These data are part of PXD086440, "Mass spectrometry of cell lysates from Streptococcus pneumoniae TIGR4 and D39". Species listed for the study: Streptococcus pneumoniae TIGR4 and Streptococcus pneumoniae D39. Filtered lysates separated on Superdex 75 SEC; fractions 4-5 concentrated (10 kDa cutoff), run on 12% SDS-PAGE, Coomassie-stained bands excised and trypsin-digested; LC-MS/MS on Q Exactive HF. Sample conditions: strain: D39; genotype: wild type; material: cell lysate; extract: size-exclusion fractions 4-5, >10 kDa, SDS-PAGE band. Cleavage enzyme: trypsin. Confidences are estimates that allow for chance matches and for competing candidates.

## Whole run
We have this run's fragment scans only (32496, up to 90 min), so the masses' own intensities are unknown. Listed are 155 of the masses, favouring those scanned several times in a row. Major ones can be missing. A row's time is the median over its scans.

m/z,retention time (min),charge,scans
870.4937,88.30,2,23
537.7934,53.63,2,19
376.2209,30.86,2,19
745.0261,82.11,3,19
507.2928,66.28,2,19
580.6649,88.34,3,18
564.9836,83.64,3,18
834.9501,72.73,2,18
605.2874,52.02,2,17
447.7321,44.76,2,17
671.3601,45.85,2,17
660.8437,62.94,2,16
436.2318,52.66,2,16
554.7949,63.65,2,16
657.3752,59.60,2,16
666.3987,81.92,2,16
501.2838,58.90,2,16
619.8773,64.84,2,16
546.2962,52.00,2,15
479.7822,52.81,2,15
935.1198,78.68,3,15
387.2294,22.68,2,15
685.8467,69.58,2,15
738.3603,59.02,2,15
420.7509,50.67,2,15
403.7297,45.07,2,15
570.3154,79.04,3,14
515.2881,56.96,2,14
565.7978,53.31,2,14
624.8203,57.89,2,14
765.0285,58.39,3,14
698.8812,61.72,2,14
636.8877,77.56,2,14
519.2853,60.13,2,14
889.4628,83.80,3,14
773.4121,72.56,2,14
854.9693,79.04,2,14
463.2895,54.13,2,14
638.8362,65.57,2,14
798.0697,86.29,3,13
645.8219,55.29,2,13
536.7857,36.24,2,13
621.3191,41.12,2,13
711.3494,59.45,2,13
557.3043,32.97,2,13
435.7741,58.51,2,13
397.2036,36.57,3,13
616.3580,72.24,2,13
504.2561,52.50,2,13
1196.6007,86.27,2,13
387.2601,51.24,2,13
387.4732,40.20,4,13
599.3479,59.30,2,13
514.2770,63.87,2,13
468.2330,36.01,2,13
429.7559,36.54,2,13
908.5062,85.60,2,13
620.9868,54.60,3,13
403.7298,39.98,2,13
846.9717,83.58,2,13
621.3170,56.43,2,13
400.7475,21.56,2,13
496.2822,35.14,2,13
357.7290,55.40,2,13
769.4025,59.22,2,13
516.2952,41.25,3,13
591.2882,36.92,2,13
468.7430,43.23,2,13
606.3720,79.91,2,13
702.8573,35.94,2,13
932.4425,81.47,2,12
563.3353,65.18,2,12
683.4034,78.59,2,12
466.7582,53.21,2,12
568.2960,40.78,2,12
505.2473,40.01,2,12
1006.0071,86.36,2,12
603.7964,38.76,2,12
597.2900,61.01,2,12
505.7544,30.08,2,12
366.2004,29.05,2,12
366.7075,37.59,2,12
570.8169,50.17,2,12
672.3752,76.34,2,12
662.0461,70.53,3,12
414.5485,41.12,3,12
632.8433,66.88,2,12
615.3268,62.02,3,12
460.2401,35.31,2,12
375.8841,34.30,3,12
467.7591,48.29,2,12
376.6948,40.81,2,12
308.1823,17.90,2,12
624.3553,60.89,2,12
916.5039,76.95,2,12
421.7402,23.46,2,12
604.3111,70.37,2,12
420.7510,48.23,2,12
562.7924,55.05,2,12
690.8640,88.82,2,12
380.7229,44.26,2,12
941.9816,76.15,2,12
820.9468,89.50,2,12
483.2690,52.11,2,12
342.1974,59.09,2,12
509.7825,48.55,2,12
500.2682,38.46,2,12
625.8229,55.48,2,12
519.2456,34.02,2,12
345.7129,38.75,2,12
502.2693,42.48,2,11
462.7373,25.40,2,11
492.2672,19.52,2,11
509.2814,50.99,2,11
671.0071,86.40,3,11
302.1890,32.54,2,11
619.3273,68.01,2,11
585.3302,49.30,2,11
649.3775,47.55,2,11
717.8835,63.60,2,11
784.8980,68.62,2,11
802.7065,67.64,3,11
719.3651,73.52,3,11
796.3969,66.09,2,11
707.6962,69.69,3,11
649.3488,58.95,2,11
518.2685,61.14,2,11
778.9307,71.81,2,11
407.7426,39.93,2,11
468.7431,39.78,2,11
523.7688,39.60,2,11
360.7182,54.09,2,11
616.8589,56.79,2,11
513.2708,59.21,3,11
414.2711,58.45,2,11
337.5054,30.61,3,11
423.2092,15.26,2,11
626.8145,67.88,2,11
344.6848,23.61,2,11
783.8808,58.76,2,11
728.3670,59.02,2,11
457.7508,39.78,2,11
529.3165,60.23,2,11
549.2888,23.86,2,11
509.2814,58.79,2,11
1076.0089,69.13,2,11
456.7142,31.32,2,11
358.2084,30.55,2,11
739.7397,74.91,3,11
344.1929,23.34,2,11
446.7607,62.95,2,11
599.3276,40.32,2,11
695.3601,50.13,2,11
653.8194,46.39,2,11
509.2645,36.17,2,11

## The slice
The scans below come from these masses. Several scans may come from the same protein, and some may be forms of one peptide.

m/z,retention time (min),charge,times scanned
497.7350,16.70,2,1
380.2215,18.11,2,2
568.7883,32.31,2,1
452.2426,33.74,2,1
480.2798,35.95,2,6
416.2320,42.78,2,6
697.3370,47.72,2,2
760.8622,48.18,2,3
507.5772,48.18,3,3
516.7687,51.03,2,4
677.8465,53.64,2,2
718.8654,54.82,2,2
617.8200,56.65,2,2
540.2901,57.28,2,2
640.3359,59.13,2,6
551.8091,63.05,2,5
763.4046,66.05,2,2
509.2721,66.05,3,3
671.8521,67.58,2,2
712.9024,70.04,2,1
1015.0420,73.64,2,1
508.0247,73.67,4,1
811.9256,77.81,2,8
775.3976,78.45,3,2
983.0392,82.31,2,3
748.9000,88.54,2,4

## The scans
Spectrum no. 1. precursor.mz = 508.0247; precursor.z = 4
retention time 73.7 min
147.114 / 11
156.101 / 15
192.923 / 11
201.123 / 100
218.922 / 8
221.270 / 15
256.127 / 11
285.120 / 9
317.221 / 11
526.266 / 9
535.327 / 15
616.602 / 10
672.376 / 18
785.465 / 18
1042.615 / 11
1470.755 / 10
Matches:
#1 DIFKQEEPTGVIHFAGLK (fairly confident, 90%)
Marked peaks:
  147.11 y1
  201.12 a2
  317.22 y3
  535.33 y5
  672.38 y6
  785.47 y7
  1042.62 y10

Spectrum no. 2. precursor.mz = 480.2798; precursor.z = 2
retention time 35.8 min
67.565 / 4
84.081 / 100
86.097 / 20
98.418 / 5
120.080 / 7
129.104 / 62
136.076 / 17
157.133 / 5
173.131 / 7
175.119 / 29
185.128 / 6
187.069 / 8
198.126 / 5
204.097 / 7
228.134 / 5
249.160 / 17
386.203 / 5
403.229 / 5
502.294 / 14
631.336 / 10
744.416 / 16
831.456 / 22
Matches:
#1 KSLEVVER (confident, 99%)
Marked peaks:
  84.08 Imm-K-NH3
  86.10 Imm-L/I
  175.12 y1
  198.13 b2-H2O
  386.20 y3-NH3
  403.23 y3
  502.29 y4
  631.34 y5
  744.42 y6
  831.46 y7

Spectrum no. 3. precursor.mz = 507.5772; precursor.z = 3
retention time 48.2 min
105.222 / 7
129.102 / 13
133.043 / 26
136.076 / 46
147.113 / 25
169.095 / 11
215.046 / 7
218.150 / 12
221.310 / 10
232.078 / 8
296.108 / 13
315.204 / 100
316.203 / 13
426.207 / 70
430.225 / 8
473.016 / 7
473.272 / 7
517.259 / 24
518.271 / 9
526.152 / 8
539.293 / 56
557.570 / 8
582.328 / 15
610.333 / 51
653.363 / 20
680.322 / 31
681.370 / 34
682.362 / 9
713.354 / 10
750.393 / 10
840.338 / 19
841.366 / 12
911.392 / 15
Matches:
#1 RPGDIAAC[+57.0215]YSDPAK (confident, 99%)
Marked peaks:
  129.10 y1-H2O
  133.04 Imm-C(cam)
  136.08 Imm-Y
  147.11 y1
  218.15 y2
  315.20 y3
  426.21 b4
  430.23 y4
  517.26 y5
  539.29 b5
  610.33 b6
  680.32 y6
  681.37 b7
  911.39 y8

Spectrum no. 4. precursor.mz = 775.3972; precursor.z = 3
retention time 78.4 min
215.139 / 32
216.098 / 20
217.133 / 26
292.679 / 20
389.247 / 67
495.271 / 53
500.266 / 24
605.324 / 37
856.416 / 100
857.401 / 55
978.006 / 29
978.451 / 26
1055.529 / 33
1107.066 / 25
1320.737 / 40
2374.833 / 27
Matches:
#1 ITGVEIPFYEADIRDTDTLR (fairly confident, 90%)
Marked peaks:
  215.14 b2
  389.25 y3
  495.27 y8^2
  500.27 b5
  605.32 y5
  856.42 y14^2
  1055.53 y18^2

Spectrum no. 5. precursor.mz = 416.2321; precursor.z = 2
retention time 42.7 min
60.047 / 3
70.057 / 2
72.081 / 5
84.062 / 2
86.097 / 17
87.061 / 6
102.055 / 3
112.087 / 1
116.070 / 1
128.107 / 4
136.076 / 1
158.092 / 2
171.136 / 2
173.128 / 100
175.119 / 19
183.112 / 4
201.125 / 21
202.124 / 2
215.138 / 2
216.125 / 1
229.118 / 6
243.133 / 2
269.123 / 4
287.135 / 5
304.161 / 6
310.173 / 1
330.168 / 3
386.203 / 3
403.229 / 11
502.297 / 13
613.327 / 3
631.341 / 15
Compared with scan 2, this peptide measures about 128.10 Da lighter. Shared peaks include scan 2's y1, y3, y4 and y5.
Matches:
#1 SLEVVER (confident, 99%)
Marked peaks:
  72.08 Imm-V
  86.10 Imm-L/I
  102.06 Imm-E
  112.09 Imm-R-NH3
  158.09 y1-NH3
  173.13 a2
  175.12 y1
  183.11 b2-H2O
  201.13 b2
  215.14 LE-CO internal
  229.12 EV internal
  243.13 LE internal
  287.14 y2-NH3
  304.16 y2
  330.17 b3
  386.20 y3-NH3
  403.23 y3
  502.30 y4
  613.33 y5-H2O
  631.34 y5

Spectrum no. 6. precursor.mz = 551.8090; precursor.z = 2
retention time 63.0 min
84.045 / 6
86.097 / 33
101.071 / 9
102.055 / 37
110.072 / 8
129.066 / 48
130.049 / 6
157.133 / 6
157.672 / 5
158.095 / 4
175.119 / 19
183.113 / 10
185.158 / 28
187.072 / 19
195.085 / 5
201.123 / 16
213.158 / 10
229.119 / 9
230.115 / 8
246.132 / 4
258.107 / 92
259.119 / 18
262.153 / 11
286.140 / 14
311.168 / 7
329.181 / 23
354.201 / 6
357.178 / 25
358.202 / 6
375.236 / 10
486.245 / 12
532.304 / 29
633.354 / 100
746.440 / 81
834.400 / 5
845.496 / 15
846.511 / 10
Matches:
#1 QEVRKTWR (fairly confident, 90%)
Marked peaks:
  84.05 Imm-E-H2O
  101.07 a1
  102.06 Imm-E
  158.10 y1-NH3
  175.12 y1
  230.12 a2
  258.11 b2
  329.18 a3
  357.18 b3
  746.44 y5
  845.50 y6

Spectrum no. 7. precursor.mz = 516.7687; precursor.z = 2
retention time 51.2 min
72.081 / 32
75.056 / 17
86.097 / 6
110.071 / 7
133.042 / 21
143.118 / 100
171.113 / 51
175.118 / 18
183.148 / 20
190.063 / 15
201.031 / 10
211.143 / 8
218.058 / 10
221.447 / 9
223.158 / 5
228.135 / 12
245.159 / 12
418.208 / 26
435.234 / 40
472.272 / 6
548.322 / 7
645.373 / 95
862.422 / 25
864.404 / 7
Matches:
#1 AVGC[+57.0215]PIPYR (confident, 99%)
Marked peaks:
  72.08 Imm-V
  86.10 Imm-L/I
  133.04 Imm-C(cam)
  143.12 a2
  171.11 b2
  175.12 y1
  183.15 PI-CO internal
  190.06 GC[+57.0215]-CO internal
  211.14 PI internal
  218.06 GC[+57.0215] internal
  228.14 b3
  418.21 y3-NH3
  435.23 y3
  548.32 y4
  645.37 y5
  862.42 y7

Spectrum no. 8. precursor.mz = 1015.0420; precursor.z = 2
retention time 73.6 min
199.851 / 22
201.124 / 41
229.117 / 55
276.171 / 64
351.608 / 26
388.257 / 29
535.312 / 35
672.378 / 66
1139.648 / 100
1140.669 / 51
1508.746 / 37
Matches:
#1 DIFKQEEPTGVIHFAGLK (tentative, 60%)
Marked peaks:
  201.12 a2
  229.12 b2
  276.17 FK internal
  388.26 y4
  672.38 y6
  1139.65 y11
  1508.75 y14-NH3

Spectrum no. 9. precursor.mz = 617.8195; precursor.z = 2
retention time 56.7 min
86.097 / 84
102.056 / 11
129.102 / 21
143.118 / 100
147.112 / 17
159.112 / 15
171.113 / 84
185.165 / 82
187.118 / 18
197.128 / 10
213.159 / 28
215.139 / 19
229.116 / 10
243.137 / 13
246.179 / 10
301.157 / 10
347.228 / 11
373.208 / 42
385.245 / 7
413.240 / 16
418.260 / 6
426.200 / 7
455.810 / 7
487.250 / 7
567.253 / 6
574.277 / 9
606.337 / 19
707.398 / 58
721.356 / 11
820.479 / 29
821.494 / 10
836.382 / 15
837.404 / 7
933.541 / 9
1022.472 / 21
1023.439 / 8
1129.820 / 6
Matches:
#1 IVSVDFSNPEK (confident, 99%)
Marked peaks:
  86.10 Imm-L/I
  129.10 y1-H2O
  147.11 y1
  185.17 a2
  213.16 b2
  373.21 y3
  487.25 y4
  574.28 y5
  721.36 y6
  836.38 y7
  1022.47 y9

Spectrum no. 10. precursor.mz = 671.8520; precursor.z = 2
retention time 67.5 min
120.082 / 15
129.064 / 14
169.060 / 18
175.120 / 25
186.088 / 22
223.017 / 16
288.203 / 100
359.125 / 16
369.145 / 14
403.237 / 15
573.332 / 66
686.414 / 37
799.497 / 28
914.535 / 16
Matches:
#1 GQDQDLIGLDLR (confident, 99%)
Marked peaks:
  169.06 b2-NH3
  175.12 y1
  186.09 b2
  288.20 y2
  403.24 y3
  573.33 y5
  686.41 y6
  799.50 y7
  914.54 y8

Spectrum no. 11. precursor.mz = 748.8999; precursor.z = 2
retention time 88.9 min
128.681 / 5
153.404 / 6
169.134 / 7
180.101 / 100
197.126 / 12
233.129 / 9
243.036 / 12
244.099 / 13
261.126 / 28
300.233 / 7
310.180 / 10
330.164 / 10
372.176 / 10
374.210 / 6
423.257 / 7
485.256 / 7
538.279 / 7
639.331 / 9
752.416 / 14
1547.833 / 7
Matches:
#1 LM[+15.9949]LEEILTDIYK (confident, 99%)
Marked peaks:
  197.13 b2-CH4SO
  233.13 a2
  261.13 b2
  330.16 LTD internal
  372.18 LEE internal
  374.21 b3
  423.26 y3
  485.26 LEEI internal
  538.28 y4
  639.33 y5
  752.42 y6

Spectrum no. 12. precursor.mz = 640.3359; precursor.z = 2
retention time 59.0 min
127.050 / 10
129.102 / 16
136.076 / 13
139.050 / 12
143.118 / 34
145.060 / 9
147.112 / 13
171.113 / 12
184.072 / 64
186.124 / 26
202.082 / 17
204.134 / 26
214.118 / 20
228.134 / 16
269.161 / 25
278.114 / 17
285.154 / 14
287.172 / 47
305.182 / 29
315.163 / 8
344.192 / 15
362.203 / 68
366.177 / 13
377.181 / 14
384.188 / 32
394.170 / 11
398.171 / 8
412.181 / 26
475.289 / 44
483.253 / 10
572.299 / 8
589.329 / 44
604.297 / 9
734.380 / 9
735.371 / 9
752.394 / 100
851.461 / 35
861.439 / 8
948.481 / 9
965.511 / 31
Matches:
#1 GSGLNVYNLGTGK (confident, 99%)
Marked peaks:
  127.05 b2-H2O
  129.10 y1-H2O
  136.08 Imm-Y
  143.12 GL-CO internal
  145.06 b2
  147.11 y1
  171.11 GL internal
  184.07 b3-H2O
  186.12 y2-H2O
  202.08 b3
  204.13 y2
  214.12 NV internal
  228.13 LN internal
  278.11 YN internal
  285.15 GLN internal
  287.17 y3-H2O
  305.18 y3
  315.16 b4
  344.19 y4-H2O
  362.20 y4
  377.18 NVY internal
  412.18 b5-NH3
  475.29 y5
  483.25 y9^2
  572.30 y6-NH3
  589.33 y6
  734.38 y7-H2O
  735.37 y7-NH3
  752.39 y7
  851.46 y8
  948.48 y9-NH3
  965.51 y9

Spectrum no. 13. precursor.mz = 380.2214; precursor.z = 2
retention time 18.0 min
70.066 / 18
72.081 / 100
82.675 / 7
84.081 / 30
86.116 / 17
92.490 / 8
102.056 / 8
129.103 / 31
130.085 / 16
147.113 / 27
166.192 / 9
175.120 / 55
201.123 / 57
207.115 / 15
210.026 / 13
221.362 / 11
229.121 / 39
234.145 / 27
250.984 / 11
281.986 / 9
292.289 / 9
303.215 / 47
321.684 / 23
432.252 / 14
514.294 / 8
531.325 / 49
Matches: no reliable match

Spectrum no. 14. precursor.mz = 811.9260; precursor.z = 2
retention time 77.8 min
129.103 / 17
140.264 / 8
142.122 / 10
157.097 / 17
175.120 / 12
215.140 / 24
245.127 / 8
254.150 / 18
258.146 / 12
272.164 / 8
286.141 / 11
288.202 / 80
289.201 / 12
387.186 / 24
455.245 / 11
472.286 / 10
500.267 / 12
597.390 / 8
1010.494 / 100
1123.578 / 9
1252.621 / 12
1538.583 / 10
Matches:
#1 ITGVEIPFYEADIR (confident, 99%)
Marked peaks:
  129.10 GV-CO internal
  157.10 GV internal
  175.12 y1
  215.14 b2
  245.13 PF internal
  254.15 b3-H2O
  258.15 TGV internal
  272.16 b3
  286.14 GVE internal
  288.20 y2
  387.19 TGVE internal
  500.27 b5
  1010.49 y8
  1123.58 y9
  1252.62 y10

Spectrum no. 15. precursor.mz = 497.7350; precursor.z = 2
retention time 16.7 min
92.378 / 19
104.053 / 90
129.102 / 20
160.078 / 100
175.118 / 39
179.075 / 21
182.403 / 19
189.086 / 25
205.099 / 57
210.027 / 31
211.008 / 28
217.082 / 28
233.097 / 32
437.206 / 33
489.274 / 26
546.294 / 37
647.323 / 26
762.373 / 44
Matches:
#1 MTDTGNVTR (confident, 99%)
Marked peaks:
  104.05 Imm-M
  175.12 y1
  189.09 TD-CO internal
  205.10 a2
  217.08 TD internal
  233.10 b2
  489.27 y4
  546.29 y5
  762.37 y7

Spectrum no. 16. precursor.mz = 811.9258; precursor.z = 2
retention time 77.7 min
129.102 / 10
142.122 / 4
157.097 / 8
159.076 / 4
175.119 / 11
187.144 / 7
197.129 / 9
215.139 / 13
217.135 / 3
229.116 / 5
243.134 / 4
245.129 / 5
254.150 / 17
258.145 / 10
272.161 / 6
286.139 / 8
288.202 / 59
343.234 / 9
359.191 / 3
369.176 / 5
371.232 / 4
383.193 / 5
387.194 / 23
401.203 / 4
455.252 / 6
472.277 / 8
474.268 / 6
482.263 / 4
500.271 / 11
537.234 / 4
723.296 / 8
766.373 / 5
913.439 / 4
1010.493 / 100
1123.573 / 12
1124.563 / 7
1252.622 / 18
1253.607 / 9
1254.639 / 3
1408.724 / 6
The same precursor as scan 14 and at about the same time. The peaks in common include scan 14's b2, b3, b5, y1, y2, y8, y9 and y10.
Matches:
#1 ITGVEIPFYEADIR (confident, 99%)
Marked peaks:
  129.10 GV-CO internal
  157.10 GV internal
  159.08 TG internal
  175.12 y1
  187.14 a2
  197.13 b2-H2O
  215.14 b2
  217.14 PF-CO internal
  229.12 VE internal
  243.13 EI internal
  245.13 PF internal
  254.15 b3-H2O
  258.15 TGV internal
  272.16 b3
  286.14 GVE internal
  288.20 y2
  343.23 a4
  371.23 b4
  472.28 a5
  474.27 y4
  482.26 b5-H2O
  500.27 b5
  537.23 PFYE internal
  723.30 PFYEAD internal
  766.37 y6
  913.44 y7
  1010.49 y8
  1123.57 y9
  1252.62 y10
  1408.72 y12

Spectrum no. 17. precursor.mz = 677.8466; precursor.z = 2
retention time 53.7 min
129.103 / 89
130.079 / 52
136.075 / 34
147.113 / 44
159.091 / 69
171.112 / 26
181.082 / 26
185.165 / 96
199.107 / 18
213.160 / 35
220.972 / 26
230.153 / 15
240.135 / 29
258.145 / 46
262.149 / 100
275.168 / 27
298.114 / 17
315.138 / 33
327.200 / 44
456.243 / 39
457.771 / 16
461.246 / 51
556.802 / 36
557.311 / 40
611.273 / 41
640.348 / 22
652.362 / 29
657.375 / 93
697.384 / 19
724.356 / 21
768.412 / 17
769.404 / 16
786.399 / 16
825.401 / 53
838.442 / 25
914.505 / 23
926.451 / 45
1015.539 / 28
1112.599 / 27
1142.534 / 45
Matches:
#1 VLSETTIYADSR (confident, 99%)
Marked peaks:
  136.08 Imm-Y
  185.17 a2
  213.16 b2
  262.15 y2
  611.27 y5
  724.36 y6
  825.40 y7
  926.45 y8
  1142.53 y10

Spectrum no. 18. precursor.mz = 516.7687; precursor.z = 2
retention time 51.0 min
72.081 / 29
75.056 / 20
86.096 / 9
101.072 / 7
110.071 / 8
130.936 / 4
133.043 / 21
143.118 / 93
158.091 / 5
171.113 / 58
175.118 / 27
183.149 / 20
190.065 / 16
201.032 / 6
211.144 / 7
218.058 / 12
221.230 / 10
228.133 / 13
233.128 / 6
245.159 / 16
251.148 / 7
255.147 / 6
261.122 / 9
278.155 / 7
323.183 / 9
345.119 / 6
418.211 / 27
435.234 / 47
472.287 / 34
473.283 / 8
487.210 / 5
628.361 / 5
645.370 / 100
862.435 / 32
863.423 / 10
Same precursor as scan 7 and at about the same time. The peaks in common include scan 7's b2, b3, y1, y3, y5 and y7.
Matches:
#1 AVGC[+57.0215]PIPYR (confident, 99%)
Marked peaks:
  72.08 Imm-V
  86.10 Imm-L/I
  133.04 Imm-C(cam)
  143.12 a2
  158.09 y1-NH3
  171.11 b2
  175.12 y1
  183.15 PI-CO internal
  190.07 GC[+57.0215]-CO internal
  211.14 PI internal
  218.06 GC[+57.0215] internal
  228.13 b3
  233.13 PY-CO internal
  261.12 PY internal
  418.21 y3-NH3
  435.23 y3
  645.37 y5
  862.44 y7

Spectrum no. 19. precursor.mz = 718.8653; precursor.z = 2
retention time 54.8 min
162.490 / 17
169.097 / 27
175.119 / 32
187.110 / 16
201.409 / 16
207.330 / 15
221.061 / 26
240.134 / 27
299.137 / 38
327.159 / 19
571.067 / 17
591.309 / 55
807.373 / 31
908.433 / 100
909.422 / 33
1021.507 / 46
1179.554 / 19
Matches:
#1 VSASAITTDSLTDR (fairly confident, 90%)
Marked peaks:
  169.10 b2-H2O
  175.12 y1
  187.11 b2
  240.13 b3-H2O
  591.31 y5
  807.37 y7
  908.43 y8
  1021.51 y9

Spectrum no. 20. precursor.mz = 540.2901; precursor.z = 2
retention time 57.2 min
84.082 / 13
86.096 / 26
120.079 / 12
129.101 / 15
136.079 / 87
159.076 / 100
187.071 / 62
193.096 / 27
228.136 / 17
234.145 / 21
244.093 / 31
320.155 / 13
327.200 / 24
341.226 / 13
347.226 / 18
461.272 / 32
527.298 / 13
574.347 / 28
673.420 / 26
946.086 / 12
Matches:
#1 DAGYVINLSK (confident, 99%)
Marked peaks:
  84.08 Imm-K-NH3
  86.10 Imm-L/I
  129.10 y1-H2O
  159.08 a2
  187.07 b2
  228.14 IN internal
  234.15 y2
  244.09 b3
  327.20 VIN internal
  347.23 y3
  461.27 y4
  574.35 y5
  673.42 y6

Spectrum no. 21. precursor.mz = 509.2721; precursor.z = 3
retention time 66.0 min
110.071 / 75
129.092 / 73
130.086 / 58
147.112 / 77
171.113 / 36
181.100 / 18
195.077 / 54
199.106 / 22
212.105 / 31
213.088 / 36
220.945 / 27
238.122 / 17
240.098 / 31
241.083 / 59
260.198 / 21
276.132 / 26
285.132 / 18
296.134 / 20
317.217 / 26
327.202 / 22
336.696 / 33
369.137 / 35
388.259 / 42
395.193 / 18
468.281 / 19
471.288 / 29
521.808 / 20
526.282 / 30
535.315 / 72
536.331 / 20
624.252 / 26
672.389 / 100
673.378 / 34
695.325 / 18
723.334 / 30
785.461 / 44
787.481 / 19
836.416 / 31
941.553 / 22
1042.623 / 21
Against scan 1, the neutral mass is about 503.28 Da lighter. Shared peaks include that scan's y1, y3, y5, y6, y7 and y10.
Matches:
#1 QEEPTGVIHFAGLK (confident, 99%)
Marked peaks:
  110.07 Imm-H
  130.09 y1-NH3
  147.11 y1
  171.11 GL internal
  181.10 PT-H2O internal
  199.11 PT internal
  240.10 b2-H2O
  241.08 b2-NH3
  260.20 y2
  317.22 y3
  336.70 y6^2
  369.14 b3-H2O
  388.26 y4
  468.28 PTGVI internal
  471.29 y9^2
  521.81 y10^2
  535.32 y5
  624.25 b6-H2O
  672.39 y6
  723.33 b7-H2O
  785.46 y7
  836.42 b8-H2O
  941.55 y9
  1042.62 y10

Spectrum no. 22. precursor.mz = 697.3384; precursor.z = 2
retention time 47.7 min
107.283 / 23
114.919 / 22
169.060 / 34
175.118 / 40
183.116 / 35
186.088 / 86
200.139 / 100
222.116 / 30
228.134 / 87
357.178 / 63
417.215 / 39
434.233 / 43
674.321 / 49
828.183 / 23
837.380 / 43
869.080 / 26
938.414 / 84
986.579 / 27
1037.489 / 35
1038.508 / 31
Matches:
#1 NLEVTYAGEGQGR (confident, 99%)
Marked peaks:
  175.12 y1
  186.09 GQ internal
  200.14 a2
  228.13 b2
  357.18 b3
  417.22 y4
  674.32 y7
  837.38 y8
  938.41 y9
  1037.49 y10

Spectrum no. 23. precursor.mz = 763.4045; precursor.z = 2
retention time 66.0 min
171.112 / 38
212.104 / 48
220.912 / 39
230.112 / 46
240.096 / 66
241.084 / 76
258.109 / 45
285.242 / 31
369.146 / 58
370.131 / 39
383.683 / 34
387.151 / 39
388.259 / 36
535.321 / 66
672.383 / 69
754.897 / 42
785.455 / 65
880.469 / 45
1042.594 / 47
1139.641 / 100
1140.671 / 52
Same neutral mass as scan 21, in a different charge state and at about the same time. The peaks in common include that scan's y4, y5, y6 and y7.
Matches:
#1 QEEPTGVIHFAGLK (confident, 99%)
Marked peaks:
  171.11 GL internal
  230.11 a2
  240.10 b2-H2O
  241.08 b2-NH3
  258.11 b2
  369.15 b3-H2O
  370.13 b3-NH3
  387.15 b3
  388.26 y4
  535.32 y5
  672.38 y6
  754.90 precursor-NH3^2
  785.46 y7
  1042.59 y10
  1139.64 y11

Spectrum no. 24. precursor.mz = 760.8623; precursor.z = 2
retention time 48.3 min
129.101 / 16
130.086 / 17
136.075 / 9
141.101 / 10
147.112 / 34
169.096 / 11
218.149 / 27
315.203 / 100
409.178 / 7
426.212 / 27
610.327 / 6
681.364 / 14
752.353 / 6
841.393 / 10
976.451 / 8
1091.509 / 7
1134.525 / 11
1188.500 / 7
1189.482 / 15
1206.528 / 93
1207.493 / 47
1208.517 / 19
The same neutral mass as scan 3, at another charge and at about the same time. The peaks in common include scan 3's b4, b6, b7, y1, y2 and y3.
Matches:
#1 RPGDIAAC[+57.0215]YSDPAK (confident, 99%)
Marked peaks:
  129.10 y1-H2O
  130.09 y1-NH3
  136.08 Imm-Y
  141.10 PA-CO internal
  147.11 y1
  169.10 PA internal
  218.15 y2
  315.20 y3
  409.18 b4-NH3
  426.21 b4
  610.33 b6
  681.36 b7
  752.35 precursor-NH3^2
  841.39 b8
  1091.51 b10
  1188.50 b11-H2O
  1189.48 b11-NH3
  1206.53 b11

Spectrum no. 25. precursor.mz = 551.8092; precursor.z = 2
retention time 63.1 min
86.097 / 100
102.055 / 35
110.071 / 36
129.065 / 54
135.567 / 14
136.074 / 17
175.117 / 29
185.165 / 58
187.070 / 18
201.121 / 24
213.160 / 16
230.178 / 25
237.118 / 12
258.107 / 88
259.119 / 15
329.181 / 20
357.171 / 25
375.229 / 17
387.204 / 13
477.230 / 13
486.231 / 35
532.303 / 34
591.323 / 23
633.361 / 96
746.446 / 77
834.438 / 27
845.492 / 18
Same precursor as scan 6 and at about the same time. Shared peaks include that scan's b2, b3, y1 and y5.
Matches:
#1 QEVRKTWR (fairly confident, 90%)
Marked peaks:
  102.06 Imm-E
  175.12 y1
  258.11 b2
  329.18 a3
  357.17 b3
  746.45 y5

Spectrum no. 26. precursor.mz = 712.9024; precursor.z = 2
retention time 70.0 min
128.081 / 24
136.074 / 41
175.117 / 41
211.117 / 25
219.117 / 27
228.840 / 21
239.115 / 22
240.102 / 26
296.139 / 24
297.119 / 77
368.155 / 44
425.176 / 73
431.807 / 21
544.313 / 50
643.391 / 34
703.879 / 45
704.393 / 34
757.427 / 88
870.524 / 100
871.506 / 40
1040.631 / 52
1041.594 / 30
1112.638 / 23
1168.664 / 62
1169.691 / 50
Matches:
#1 QQGAGLINVANALR (confident, 99%)
Marked peaks:
  175.12 y1
  239.12 b2-H2O
  240.10 b2-NH3
  296.14 b3-H2O
  297.12 b3-NH3
  368.16 b4-NH3
  425.18 b5-NH3
  544.31 y5
  643.39 y6
  703.88 precursor-H2O^2
  704.39 precursor-NH3^2
  757.43 y7
  870.52 y8
  1040.63 y10
  1168.66 y12

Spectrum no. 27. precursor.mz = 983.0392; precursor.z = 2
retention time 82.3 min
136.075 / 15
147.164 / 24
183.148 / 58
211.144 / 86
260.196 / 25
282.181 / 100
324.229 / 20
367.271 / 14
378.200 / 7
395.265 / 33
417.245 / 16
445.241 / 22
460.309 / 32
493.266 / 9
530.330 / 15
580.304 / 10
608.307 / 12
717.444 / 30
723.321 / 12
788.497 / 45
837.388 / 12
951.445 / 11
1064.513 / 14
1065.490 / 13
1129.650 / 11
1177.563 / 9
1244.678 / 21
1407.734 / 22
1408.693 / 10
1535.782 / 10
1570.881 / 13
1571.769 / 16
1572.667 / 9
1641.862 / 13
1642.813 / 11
Matches:
#1 IPLAYYDNNIAGTVSLLK (confident, 99%)
Marked peaks:
  136.08 Imm-Y
  183.15 a2
  211.14 b2
  260.20 y2
  282.18 PLA internal
  324.23 b3
  367.27 a4
  395.27 b4
  445.24 PLAY internal
  460.31 y4
  608.31 PLAYY internal
  717.44 y7
  788.50 y8
  1064.51 b9
  1129.65 y11
  1244.68 y12
  1407.73 y13
  1641.86 y15

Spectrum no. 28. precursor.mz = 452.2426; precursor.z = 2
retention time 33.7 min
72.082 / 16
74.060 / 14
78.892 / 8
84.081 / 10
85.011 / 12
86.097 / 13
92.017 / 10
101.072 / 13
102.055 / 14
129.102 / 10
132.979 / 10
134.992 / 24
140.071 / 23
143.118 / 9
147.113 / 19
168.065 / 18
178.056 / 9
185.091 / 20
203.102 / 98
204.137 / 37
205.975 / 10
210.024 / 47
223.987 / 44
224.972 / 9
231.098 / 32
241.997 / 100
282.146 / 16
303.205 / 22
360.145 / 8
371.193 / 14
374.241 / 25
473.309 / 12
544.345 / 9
Matches: no reliable match

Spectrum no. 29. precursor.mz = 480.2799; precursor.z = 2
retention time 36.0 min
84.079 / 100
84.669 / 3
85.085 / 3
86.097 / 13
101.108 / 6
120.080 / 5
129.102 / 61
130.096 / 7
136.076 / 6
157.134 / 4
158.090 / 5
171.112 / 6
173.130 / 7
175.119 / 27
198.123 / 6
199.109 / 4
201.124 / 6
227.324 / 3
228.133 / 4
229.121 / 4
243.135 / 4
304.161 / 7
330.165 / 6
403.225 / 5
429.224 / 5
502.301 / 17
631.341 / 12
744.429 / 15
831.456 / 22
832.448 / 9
Same precursor as scan 2 and at about the same time. Recurring here: scan 2's y1, y4, y5, y6 and y7.
Matches:
#1 KSLEVVER (confident, 99%)
Marked peaks:
  86.10 Imm-L/I
  101.11 a1
  158.09 y1-NH3
  175.12 y1
  198.12 b2-H2O
  199.11 b2-NH3
  304.16 y2
  330.17 SLE internal
  502.30 y4
  631.34 y5
  744.43 y6
  831.46 y7

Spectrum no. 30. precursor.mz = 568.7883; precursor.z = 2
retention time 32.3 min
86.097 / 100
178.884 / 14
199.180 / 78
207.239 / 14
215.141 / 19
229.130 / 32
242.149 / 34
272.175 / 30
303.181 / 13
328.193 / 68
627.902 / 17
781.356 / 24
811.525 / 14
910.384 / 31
Matches:
#1 IIEEENHPR (fairly confident, 90%)
Marked peaks:
  86.10 Imm-L/I
  199.18 a2
  272.18 y2
  781.36 y6
  910.38 y7

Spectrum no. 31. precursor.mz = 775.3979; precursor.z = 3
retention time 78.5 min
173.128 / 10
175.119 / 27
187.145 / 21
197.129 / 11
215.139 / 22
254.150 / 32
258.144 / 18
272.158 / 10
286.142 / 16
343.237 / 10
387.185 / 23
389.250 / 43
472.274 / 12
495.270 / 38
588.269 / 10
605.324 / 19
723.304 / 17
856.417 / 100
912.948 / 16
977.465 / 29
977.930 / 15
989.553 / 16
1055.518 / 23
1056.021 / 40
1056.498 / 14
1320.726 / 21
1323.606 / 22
The same precursor as scan 4 and at about the same time. The peaks in common include scan 4's b2, y3, y5, y8^2, y14^2 and y18^2.
Matches:
#1 ITGVEIPFYEADIRDTDTLR (fairly confident, 90%)
Marked peaks:
  175.12 y1
  187.15 a2
  197.13 b2-H2O
  215.14 b2
  254.15 b3-H2O
  258.14 TGV internal
  272.16 b3
  387.19 TGVE internal
  389.25 y3
  495.27 y8^2
  605.32 y5
  856.42 y14^2
  912.95 y15^2
  977.47 y16^2
  989.55 y8
  1055.52 y18^2
  1056.02 y18^2 isotope

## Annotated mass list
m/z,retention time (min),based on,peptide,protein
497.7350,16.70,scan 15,MTDTGNVTR,"Serine protease, subtilase family (A0A0H2UP55)"
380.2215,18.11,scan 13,unlabelled,-
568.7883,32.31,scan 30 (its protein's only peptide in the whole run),IIEEENHPR,licD2 (rests on one peptide)
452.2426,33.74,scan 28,unlabelled,-
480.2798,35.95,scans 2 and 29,KSLEVVER,galE-1
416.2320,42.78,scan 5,SLEVVER,galE-1
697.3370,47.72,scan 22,NLEVTYAGEGQGR,"Serine protease, subtilase family (A0A0H2UP55)"
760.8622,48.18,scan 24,RPGDIAAC[+57.0215]YSDPAK,galE-1
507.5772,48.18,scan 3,RPGDIAAC[+57.0215]YSDPAK,galE-1
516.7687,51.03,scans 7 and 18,AVGC[+57.0215]PIPYR,galE-1
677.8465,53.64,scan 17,VLSETTIYADSR,"a variant or close relative of Serine protease, subtilase family (A0A0H2UP55)"
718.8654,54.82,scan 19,VSASAITTDSLTDR,"Serine protease, subtilase family (A0A0H2UP55)"
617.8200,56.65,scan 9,IVSVDFSNPEK,"Serine protease, subtilase family (A0A0H2UP55)"
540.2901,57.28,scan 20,DAGYVINLSK,"Serine protease, subtilase family (A0A0H2UP55)"
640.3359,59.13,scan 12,GSGLNVYNLGTGK,galE-1
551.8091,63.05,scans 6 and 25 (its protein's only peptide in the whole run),QEVRKTWR,uppP (rests on one peptide)
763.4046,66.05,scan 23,QEEPTGVIHFAGLK,galE-1
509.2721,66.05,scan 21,QEEPTGVIHFAGLK,galE-1
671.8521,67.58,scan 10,GQDQDLIGLDLR,"Serine protease, subtilase family (A0A0H2UP55)"
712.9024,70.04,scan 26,QQGAGLINVANALR,"Serine protease, subtilase family (A0A0H2UP55)"
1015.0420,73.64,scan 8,DIFKQEEPTGVIHFAGLK (uncertain),"galE-1, if the peptide is right"
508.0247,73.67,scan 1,DIFKQEEPTGVIHFAGLK,galE-1
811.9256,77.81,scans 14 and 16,ITGVEIPFYEADIR,galE-1
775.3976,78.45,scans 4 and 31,ITGVEIPFYEADIRDTDTLR,galE-1
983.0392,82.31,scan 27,IPLAYYDNNIAGTVSLLK,galE-1
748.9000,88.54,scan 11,LM[+15.9949]LEEILTDIYK,galE-1

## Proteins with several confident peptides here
- Scans 1, 2, 3, 4, 5, 7, 11, 12, 14, 16, 18, 21, 23, 24, 27, 29 and 31: 11 peptides of UDP-glucose 4-epimerase (galE-1, A0A0H2ZN75). These scans cover residues 41-86, 94-111, 155-166, 254-266, 280-288 and 293-306 of its 339 residues. Scan 8 may belong here too.
- Scans 9, 10, 15, 17, 19, 20, 22 and 26: 8 peptides of Serine protease, subtilase family (SP_0641, A0A0H2UP55) or of its close relatives.